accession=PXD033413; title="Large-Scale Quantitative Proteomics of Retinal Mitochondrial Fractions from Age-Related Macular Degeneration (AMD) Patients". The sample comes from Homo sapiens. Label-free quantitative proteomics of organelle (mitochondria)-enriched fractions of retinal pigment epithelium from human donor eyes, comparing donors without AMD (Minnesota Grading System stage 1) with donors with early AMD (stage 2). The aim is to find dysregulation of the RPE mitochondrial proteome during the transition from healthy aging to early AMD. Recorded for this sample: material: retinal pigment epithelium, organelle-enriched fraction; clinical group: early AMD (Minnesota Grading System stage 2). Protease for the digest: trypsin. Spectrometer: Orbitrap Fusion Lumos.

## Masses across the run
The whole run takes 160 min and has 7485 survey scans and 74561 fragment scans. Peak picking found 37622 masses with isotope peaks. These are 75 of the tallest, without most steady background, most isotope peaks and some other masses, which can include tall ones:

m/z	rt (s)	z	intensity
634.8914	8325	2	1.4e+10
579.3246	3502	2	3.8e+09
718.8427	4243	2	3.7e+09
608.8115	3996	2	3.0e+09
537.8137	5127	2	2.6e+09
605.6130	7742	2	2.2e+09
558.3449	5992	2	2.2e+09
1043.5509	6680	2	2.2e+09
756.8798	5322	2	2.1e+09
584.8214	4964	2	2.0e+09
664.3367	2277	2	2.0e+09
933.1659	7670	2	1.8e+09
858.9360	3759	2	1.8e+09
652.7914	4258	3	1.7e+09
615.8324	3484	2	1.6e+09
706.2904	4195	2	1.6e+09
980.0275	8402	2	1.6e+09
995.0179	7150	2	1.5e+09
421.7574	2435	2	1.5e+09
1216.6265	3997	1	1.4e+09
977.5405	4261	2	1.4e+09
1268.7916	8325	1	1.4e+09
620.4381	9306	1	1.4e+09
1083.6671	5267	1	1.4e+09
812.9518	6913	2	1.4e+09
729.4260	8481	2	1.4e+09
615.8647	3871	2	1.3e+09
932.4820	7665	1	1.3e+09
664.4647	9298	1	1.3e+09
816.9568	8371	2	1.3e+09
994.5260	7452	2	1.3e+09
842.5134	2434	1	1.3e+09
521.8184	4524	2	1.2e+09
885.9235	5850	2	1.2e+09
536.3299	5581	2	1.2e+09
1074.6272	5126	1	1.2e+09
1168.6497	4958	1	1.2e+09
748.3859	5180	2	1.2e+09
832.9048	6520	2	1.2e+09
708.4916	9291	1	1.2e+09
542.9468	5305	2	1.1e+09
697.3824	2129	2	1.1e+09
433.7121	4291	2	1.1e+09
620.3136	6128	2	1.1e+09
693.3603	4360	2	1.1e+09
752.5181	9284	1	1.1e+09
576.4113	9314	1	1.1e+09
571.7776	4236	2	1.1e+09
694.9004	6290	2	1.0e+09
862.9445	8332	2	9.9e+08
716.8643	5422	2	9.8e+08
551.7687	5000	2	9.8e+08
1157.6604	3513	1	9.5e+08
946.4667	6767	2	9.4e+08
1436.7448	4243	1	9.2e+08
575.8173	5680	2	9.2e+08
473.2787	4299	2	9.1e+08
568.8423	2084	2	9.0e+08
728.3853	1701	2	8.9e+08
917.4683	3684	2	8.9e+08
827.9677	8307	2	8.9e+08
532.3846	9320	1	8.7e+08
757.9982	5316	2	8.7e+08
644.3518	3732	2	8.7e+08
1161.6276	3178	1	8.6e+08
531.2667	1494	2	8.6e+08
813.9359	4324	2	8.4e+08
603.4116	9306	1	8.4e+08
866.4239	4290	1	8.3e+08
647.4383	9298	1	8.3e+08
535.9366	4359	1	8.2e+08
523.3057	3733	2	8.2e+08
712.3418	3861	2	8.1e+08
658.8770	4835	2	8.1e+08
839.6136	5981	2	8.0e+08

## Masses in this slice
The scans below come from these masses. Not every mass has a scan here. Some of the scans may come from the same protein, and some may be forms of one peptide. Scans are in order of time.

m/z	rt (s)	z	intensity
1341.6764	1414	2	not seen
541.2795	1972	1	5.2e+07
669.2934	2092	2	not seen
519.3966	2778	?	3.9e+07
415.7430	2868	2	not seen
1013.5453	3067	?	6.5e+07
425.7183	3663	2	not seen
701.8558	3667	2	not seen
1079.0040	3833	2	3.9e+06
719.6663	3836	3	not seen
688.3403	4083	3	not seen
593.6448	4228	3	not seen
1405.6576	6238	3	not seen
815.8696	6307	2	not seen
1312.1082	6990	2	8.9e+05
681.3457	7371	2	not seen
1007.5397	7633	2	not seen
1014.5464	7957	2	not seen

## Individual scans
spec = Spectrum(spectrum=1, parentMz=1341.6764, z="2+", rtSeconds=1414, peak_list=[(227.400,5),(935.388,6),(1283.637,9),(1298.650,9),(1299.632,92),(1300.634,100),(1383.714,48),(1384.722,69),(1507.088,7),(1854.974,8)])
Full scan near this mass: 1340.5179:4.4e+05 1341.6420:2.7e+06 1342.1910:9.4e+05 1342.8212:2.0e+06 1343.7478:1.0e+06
Candidate sequences:
1. AALDDQDKVQSQLSMAEAVLREHK: 60%
Protein: FYVE and coiled-coil domain-containing protein 1 (FYCO1, Q9BQS8), if the peptide is right
Explained peaks:
ion	m/z
y12	1383.714
b12	1299.632
b12 isotope	1300.634
y12 isotope	1384.722

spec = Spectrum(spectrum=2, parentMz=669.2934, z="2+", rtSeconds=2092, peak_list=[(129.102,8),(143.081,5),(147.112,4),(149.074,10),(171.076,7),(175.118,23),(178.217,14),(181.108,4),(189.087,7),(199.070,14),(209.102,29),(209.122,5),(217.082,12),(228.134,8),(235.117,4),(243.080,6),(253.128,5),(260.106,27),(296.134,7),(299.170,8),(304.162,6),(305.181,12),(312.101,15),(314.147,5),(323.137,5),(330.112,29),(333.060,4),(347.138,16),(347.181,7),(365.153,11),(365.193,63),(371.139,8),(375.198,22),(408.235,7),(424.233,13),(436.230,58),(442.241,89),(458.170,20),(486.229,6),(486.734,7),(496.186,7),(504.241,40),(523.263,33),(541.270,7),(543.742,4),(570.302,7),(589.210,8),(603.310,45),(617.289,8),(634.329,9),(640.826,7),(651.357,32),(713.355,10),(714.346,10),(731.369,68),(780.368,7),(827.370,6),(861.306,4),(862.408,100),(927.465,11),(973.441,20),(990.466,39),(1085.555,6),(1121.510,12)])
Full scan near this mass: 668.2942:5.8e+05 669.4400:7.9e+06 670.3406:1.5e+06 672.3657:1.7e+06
Candidate sequences:
1. ESMQMQVEAER: 99%
Protein: Stomatin-like protein 2, mitochondrial (STOML2, Q9UJZ1)
Explained peaks:
ion	m/z
y1	175.118
y2	304.162
y3	375.198
y4	504.241
y5	603.310
y6	731.369
y7	862.408
y8	990.466
y9	1121.510
b2	217.082
y4-H2O	486.229
y6-H2O	713.355
y6-NH3	714.346
y8-NH3	973.441
y8-H2O^2	486.734
b2-H2O	199.070
b3-H2O	330.112
b4-H2O	458.170
b5-H2O	589.210
a2	189.087
int QV	228.134
int MQ	260.106
int SMQ	347.138

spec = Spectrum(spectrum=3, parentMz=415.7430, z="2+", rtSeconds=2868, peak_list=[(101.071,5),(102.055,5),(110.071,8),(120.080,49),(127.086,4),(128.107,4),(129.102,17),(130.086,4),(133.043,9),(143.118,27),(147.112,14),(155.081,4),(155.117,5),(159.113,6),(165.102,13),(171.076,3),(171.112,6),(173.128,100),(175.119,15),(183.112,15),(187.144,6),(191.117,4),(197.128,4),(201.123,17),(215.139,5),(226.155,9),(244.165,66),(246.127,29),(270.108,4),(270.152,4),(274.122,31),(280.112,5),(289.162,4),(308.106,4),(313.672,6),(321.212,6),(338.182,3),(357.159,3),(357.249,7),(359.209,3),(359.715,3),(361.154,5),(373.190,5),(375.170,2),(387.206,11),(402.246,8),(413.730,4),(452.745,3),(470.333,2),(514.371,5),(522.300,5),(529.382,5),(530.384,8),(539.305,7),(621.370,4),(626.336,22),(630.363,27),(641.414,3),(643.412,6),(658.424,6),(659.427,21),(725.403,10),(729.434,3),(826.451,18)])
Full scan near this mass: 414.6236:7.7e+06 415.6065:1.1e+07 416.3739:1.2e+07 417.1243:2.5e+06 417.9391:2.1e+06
Candidate sequences:
1. TVC(cam)LIPK: 99%
Protein: Glycine dehydrogenase (decarboxylating), mitochondrial (GLDC, P23378)
Explained peaks:
ion	m/z
y1	147.112
y2	244.165
y3	357.249
y4	470.333
y5	630.363
y6	729.434
b2	201.123
b3	361.154
y1-H2O	129.102
y1-NH3	130.086
y2-H2O	226.155
b2-H2O	183.112
a2	173.128
int VC(cam)L	373.190
int C(cam)LI	387.206
immonium C(cam)	133.043

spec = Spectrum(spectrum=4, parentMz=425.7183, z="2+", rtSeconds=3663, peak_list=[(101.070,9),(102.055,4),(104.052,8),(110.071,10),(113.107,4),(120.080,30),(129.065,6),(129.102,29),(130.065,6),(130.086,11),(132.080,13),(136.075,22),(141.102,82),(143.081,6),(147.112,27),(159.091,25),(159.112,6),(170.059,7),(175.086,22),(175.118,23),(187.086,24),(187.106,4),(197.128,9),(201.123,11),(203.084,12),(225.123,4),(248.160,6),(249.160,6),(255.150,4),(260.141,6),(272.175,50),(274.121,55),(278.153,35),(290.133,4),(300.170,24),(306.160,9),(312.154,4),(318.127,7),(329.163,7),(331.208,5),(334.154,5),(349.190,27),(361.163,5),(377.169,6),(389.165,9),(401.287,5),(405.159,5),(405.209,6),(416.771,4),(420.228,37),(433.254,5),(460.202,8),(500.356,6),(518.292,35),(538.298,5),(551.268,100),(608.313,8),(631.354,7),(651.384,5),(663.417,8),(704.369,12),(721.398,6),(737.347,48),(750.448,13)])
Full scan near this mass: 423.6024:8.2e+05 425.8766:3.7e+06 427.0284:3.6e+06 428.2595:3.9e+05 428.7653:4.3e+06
Candidate sequences:
1. LWMAAMK: 99%
Protein: Glutathione S-transferase omega-1 (GSTO1, P78417)
Explained peaks:
ion	m/z
y1	147.112
y2	278.153
y3	349.190
y4	420.228
y5	551.268
y6	737.347
b2	300.170
y1-H2O	129.102
y1-NH3	130.086
y2-H2O	260.141
a2	272.175
int MAA	274.121
int WMA	389.165
int MAAM	405.159
int WMAA	460.202
immonium M	104.052
immonium W	159.091

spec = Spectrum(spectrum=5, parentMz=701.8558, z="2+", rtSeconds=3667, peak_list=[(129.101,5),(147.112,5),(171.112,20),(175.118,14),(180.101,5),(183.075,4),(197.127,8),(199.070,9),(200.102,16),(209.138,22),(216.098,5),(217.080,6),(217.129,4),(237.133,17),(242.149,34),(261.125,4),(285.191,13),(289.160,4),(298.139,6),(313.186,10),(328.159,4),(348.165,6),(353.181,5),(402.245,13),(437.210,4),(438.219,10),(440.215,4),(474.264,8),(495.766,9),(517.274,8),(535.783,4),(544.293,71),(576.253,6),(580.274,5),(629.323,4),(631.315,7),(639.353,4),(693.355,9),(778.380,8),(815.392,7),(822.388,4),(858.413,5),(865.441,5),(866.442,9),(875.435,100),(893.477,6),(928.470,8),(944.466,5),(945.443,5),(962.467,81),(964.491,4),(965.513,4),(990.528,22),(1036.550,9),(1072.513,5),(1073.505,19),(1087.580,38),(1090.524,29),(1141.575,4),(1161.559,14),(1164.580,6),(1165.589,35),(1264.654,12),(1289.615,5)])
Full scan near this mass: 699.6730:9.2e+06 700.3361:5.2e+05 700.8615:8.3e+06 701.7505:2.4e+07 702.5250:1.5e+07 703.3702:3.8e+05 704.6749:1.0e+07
Candidate sequences:
1. LGAAQSPFNDLNR: 99%
Protein: Protein FAM241B (FAM241B, Q96D05)
Explained peaks:
ion	m/z
y1	175.118
y2	289.160
y3	402.245
y4	517.274
y5	631.315
y6	778.380
y7	875.435
y7^2	438.219
y8	962.467
y9	1090.524
y10	1161.559
y12	1289.615
b2	171.112
b3	242.149
b4	313.186
y7-NH3	858.413
y8-NH3	945.443
y9-H2O	1072.513
y9-NH3	1073.505
a4	285.191
int AQ	200.102
int QS	216.098
int GAAQ	328.159
Apparently also in the isolation window: HVEAVYIDIADR, 2+, precursor 700.86. Ions: b2 237.133, b4 437.210, y4 474.264, y7 865.441, y10 1164.580

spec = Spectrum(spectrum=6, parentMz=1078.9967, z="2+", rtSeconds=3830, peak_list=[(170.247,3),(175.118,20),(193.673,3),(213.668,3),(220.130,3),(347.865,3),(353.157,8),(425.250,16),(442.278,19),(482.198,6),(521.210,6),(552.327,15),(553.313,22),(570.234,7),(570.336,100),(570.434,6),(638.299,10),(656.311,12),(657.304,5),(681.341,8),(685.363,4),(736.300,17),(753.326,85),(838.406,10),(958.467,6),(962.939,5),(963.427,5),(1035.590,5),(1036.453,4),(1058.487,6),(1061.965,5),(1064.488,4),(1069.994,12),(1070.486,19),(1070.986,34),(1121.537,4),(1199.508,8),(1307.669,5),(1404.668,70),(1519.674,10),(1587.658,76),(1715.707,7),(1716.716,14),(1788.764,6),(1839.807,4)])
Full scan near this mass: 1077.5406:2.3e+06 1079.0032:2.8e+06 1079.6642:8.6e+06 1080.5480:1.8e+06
Candidate sequences:
1. SQHERDPWYSWDQPGLR: 99%
Protein: NADH dehydrogenase [ubiquinone] 1 beta subcomplex subunit 8, mitochondrial (NDUFB8, O95169)
Explained peaks:
ion	m/z
y1	175.118
y4	442.278
y5	570.336
y6	685.363
y8	958.467
y9	1121.537
y11	1404.668
y12	1519.674
y13^2	838.406
b3	353.157
b4	482.198
b5	638.299
b6	753.326
b8	1036.453
b9	1199.508
b12	1587.658
b13	1715.707
y4-NH3	425.250
y5-NH3	553.313
y15-NH3^2	962.939
b6-NH3	736.300
p-H2O^2	1069.994
p-NH3^2	1070.486
p-NH3^2 isotope	1070.986

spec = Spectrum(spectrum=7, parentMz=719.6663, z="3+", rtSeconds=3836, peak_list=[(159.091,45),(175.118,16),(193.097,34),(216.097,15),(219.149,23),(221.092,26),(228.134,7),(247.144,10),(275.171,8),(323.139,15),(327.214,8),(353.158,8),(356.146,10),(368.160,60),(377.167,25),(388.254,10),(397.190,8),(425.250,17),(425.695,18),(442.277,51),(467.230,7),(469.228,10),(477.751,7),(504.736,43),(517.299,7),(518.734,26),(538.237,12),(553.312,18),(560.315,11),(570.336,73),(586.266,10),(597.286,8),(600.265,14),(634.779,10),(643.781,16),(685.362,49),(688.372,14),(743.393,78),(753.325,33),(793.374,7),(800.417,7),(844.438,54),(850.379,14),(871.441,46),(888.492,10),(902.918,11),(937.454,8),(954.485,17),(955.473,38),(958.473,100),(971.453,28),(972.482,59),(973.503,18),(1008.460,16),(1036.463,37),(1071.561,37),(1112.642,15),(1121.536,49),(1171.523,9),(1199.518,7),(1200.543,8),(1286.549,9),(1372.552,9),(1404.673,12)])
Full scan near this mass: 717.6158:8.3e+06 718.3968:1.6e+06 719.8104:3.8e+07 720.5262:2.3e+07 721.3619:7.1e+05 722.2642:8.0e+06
The same neutral mass as scan 6, at another charge and at about the same time. The peaks in common include that scan's b9, y1, y4, y5, y6, y8, y9 and y11.
Candidate sequences:
1. SQHERDPWYSWDQPGLR: 99%
Protein: NADH dehydrogenase [ubiquinone] 1 beta subcomplex subunit 8, mitochondrial (NDUFB8, O95169)
Explained peaks:
ion	m/z
y1	175.118
y4	442.277
y5	570.336
y6	685.362
y7	871.441
y8	958.473
y9	1121.536
y11	1404.673
y14^2	902.918
y15^2	971.453
b2	216.097
b3	353.158
b6	753.325
b6^2	377.167
b7	850.379
b7^2	425.695
b8	1036.463
b8^2	518.734
b9	1199.518
b9^2	600.265
b10	1286.549
b10^2	643.781
y3-H2O	327.214
y4-NH3	425.250
y5-NH3	553.312
b6-H2O^2	368.160
b10-H2O^2	634.779
a8	1008.460
a9	1171.523
int HERD	538.237
immonium W	159.091

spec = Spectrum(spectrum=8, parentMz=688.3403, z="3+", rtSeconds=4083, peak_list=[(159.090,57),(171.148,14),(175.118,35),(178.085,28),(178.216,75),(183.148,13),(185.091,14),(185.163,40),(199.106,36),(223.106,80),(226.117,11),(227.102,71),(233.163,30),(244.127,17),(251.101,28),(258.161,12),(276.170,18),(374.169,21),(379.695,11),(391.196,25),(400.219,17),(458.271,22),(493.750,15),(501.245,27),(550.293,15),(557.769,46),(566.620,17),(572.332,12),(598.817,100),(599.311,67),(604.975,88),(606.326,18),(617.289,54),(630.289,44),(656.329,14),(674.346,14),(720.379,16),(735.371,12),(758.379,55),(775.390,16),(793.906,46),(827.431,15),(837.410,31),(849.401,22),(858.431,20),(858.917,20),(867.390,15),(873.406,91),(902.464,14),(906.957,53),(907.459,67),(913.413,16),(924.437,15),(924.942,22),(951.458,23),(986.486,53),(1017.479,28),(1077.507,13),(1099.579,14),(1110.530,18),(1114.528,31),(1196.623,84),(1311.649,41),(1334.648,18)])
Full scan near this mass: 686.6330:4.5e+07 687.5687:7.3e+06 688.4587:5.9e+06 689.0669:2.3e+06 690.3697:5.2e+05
Candidate sequences:
1. YSPEFKDPLIDKEYYR: 99%
Protein: Small ribosomal subunit protein uS7m (MRPS7, Q9Y2R9)
Explained peaks:
ion	m/z
y1	175.118
y3	501.245
y4	630.289
y5	758.379
y5^2	379.695
y6	873.406
y7	986.486
y7^2	493.750
y8	1099.579
y8^2	550.293
y9	1196.623
y9^2	598.817
y10	1311.649
y10^2	656.329
y11^2	720.379
y12^2	793.906
y13^2	858.431
y14^2	906.957
y14^3	604.975
b2	251.101
b7	867.390
b9	1077.507
a2	223.106
int SP	185.091
int PE-CO	199.106
int PE	227.102
int KD	244.127
int FK	276.170
int PEF	374.169
int FKD	391.196
int PEFKD	617.289
y14^2 isotope	907.459

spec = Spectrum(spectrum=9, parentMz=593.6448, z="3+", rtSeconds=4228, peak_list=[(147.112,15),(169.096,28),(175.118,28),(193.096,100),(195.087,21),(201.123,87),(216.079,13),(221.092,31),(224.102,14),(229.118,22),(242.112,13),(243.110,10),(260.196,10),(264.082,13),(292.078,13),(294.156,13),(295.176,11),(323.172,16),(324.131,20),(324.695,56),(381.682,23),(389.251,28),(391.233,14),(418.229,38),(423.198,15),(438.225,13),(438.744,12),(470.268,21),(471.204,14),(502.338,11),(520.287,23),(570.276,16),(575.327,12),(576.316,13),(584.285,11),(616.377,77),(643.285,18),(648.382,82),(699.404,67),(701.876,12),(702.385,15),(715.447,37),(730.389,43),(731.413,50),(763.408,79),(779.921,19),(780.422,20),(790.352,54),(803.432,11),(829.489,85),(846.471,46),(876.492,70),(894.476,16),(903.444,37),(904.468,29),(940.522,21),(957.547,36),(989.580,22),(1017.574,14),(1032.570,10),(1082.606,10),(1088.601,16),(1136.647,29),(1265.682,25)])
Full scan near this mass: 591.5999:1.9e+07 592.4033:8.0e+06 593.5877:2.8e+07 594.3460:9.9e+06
Candidate sequences:
1. GYVGHEFILDTRPFK: 99%
Protein: Glycine dehydrogenase (decarboxylating), mitochondrial (GLDC, P23378)
Explained peaks:
ion	m/z
y1	147.112
y3	391.233
y5	648.382
y5^2	324.695
y6	763.408
y7	876.492
y7^2	438.744
y8	989.580
y9	1136.647
y10	1265.682
y11^2	701.876
y12^2	730.389
y13^2	779.921
y13^3	520.287
b2	221.092
b6	643.285
b7	790.352
b8	903.444
a2	193.096
int VGH	294.156
int GHE	324.131
int VGHE	423.198
y13^2 isotope	780.422
Apparently also in the isolation window: DLQNVNITLR, 2+, precursor 593.33. Ions: y1 175.118, b2 229.118, y3 389.251, y5 616.377, y6 715.447, y7 829.489, y8 957.547

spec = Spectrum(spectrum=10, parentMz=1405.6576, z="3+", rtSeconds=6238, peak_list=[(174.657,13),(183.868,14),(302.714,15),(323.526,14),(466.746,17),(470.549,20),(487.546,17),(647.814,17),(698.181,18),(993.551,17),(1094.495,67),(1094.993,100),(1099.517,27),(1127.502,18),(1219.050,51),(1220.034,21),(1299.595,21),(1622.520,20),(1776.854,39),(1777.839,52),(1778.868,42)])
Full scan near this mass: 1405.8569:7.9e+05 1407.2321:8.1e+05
Candidate sequences: none found

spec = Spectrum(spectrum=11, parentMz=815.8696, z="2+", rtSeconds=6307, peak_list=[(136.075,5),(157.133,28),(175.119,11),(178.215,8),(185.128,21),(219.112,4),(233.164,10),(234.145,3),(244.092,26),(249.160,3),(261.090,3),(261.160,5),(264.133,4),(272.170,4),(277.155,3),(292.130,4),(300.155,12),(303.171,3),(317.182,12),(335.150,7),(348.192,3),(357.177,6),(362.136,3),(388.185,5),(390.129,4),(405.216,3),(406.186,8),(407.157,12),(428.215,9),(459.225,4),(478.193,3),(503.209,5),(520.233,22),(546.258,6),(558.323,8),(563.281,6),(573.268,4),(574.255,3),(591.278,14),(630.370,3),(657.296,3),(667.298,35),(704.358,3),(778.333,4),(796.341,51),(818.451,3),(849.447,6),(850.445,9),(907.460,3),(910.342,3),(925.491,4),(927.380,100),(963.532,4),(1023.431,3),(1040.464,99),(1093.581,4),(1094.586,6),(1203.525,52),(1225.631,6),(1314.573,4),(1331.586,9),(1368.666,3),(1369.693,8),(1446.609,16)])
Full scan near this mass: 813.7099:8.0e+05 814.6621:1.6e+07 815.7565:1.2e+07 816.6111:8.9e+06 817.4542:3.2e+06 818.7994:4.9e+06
Candidate sequences:
1. ALDQYLMEFNAC(cam)R: 99%
Protein: Complement component C8 alpha chain (C8A, P07357)
Explained peaks:
ion	m/z
y1	175.119
y2	335.150
y3	406.186
y4	520.233
y5	667.298
y6	796.341
y7	927.380
y8	1040.464
y9	1203.525
y10	1331.586
y11	1446.609
b2	185.128
b3	300.155
b4	428.215
b5	591.278
b6	704.358
y6-H2O	778.333
y8-NH3	1023.431
y10-H2O^2	657.296
b5-H2O	573.268
b5-NH3	574.255
a2	157.133
a5	563.281
int DQ	244.092
int YL-CO	249.160
int ME	261.090
int QY-CO	264.133
int YL	277.155
int QY	292.130
int LDQ	357.177
int QYL	405.216
int DQY	407.157
immonium Y	136.075

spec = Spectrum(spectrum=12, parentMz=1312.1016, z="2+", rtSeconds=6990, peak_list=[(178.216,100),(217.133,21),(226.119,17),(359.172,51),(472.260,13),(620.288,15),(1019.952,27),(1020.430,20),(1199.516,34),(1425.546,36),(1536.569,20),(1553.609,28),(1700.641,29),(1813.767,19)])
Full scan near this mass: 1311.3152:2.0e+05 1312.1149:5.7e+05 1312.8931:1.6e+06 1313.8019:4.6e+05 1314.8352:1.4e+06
Candidate sequences:
1. LLPFNPQLFQNN(deam)C(cam)GETEQDTEK: 45%
2. LLPFNPQLFQN(deam)NC(cam)GETEQDTEK: 35%
The fragments leave the site open.
Protein: Endonuclease domain-containing 1 protein (ENDOD1, O94919), if the peptide is right
Explained peaks under the best match:
ion	m/z
y5	620.288
y12	1425.546
y13	1553.609
y14	1700.641
y15	1813.767
y17^2	1019.952
y13-NH3	1536.569
int PQ	226.119
int PFN	359.172
int LPFN	472.260

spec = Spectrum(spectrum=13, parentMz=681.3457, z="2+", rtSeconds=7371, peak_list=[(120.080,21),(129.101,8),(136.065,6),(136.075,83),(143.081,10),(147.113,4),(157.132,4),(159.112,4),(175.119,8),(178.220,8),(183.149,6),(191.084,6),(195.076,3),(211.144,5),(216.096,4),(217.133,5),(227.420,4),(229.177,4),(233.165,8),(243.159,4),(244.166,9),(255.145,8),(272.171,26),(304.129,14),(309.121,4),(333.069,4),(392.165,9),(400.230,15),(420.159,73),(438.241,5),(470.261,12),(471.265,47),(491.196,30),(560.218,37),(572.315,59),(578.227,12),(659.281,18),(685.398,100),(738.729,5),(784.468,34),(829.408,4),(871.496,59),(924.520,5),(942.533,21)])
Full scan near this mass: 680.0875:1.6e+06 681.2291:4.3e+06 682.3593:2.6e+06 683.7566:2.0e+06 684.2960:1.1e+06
Candidate sequences:
1. C(pyrocam)LYASVLTAQPR: 70%
Protein: Elongation factor 2 (EEF2, P13639), if the peptide is right
Explained peaks:
ion	m/z
y1	175.119
y2	272.171
y3	400.230
y4	471.265
y5	572.315
y6	685.398
y7	784.468
y8	871.496
y9	942.533
b3	420.159
b4	491.196
b5	578.227
y2-NH3	255.145
y9-H2O	924.520
b5-H2O	560.218
b6-H2O	659.281
a3	392.165
immonium Y	136.075

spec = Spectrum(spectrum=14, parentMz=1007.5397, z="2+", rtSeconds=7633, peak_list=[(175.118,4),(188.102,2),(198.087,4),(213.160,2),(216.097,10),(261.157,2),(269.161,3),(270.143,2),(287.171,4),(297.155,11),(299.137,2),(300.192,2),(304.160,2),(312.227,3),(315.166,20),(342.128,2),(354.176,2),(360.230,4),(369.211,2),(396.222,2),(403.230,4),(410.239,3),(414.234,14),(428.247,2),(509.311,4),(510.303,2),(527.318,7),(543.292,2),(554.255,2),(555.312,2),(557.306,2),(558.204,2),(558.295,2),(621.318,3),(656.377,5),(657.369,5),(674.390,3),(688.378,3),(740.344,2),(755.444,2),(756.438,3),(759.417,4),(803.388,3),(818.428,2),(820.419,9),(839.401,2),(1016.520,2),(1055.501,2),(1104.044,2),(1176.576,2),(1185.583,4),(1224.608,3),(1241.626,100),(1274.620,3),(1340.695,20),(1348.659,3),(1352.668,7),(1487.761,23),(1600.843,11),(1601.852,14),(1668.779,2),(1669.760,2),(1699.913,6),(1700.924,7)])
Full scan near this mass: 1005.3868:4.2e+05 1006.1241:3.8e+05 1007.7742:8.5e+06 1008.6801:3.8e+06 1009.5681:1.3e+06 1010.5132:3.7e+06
Candidate sequences:
1. NTVVLFVPQQEAWVVER: 99%
Protein: Stomatin-like protein 2, mitochondrial (STOML2, Q9UJZ1)
Explained peaks:
ion	m/z
y1	175.118
y2	304.160
y3	403.230
y5	688.378
y6	759.417
y8	1016.520
y10	1241.626
y10^2	621.318
y11	1340.695
y12	1487.761
y13	1600.843
y14	1699.913
b2	216.097
b3	315.166
b4	414.234
b5	527.318
b6	674.390
y10-NH3	1224.608
b2-H2O	198.087
b3-H2O	297.155
b4-H2O	396.222
b5-H2O	509.311
b6-H2O	656.377
b7-H2O	755.444
a2	188.102
a3	287.171
int VL	213.160
int LF	261.157
int TVV	300.192
int VVL	312.227
int PQQ	354.176
int VLF	360.230
int PQQEA	554.255
y13 isotope	1601.852
y14 isotope	1700.924

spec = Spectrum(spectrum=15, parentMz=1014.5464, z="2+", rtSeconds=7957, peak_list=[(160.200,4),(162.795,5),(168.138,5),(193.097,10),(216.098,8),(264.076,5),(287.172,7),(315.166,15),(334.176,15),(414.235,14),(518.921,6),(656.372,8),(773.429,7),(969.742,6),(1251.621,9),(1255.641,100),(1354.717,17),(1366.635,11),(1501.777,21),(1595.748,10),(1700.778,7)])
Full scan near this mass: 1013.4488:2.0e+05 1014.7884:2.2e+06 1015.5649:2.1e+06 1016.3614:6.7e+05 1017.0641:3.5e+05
Candidate sequences:
1. NTVVLFVPQQEAWVVE(me)R: 25%
2. NTVVLFVPQQEAWVVER(me): 10%
The fragments leave the site open.
Protein: Stomatin-like protein 2, mitochondrial (STOML2, Q9UJZ1), if the peptide is right
Explained peaks under the best match:
ion	m/z
y6	773.429
y10	1255.641
y11	1354.717
y12	1501.777
b2	216.098
b3	315.166
b4	414.235
b6-H2O	656.372
a3	287.172

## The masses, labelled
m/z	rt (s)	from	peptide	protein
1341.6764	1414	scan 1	AALDDQDKVQSQLSMAEAVLREHK (uncertain)	FYCO1, if the peptide is right
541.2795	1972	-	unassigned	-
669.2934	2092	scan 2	ESMQMQVEAER	STOML2
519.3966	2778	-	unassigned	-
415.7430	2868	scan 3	TVC(cam)LIPK	GLDC
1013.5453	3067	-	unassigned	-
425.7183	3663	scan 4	LWMAAMK	GSTO1
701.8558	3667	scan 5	LGAAQSPFNDLNR	FAM241B
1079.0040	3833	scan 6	SQHERDPWYSWDQPGLR	NDUFB8
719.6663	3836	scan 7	SQHERDPWYSWDQPGLR	NDUFB8
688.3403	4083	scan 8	YSPEFKDPLIDKEYYR	MRPS7
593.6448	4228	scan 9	GYVGHEFILDTRPFK	GLDC
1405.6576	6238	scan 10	unassigned	-
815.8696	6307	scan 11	ALDQYLMEFNAC(cam)R	C8A
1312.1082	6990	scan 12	LLPFNPQLFQNN(deam)C(cam)GETEQDTEK (only a guess)	ENDOD1, if the peptide is right
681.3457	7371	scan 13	C(pyrocam)LYASVLTAQPR (uncertain)	EEF2, if the peptide is right
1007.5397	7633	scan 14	NTVVLFVPQQEAWVVER	STOML2
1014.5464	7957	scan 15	NTVVLFVPQQEAWVVE(me)R (only a guess)	STOML2, if the peptide is right

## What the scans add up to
- Scans 2 and 14: 2 peptides of Stomatin-like protein 2, mitochondrial (STOML2, Q9UJZ1). These scans cover residues 35-51 and 188-198 of its 356 residues. Scan 15 may belong here too.
- Scans 3 and 9: 2 peptides of Glycine dehydrogenase (decarboxylating), mitochondrial (GLDC, P23378). These scans cover residues 642-648 and 857-871 of its 1020 residues.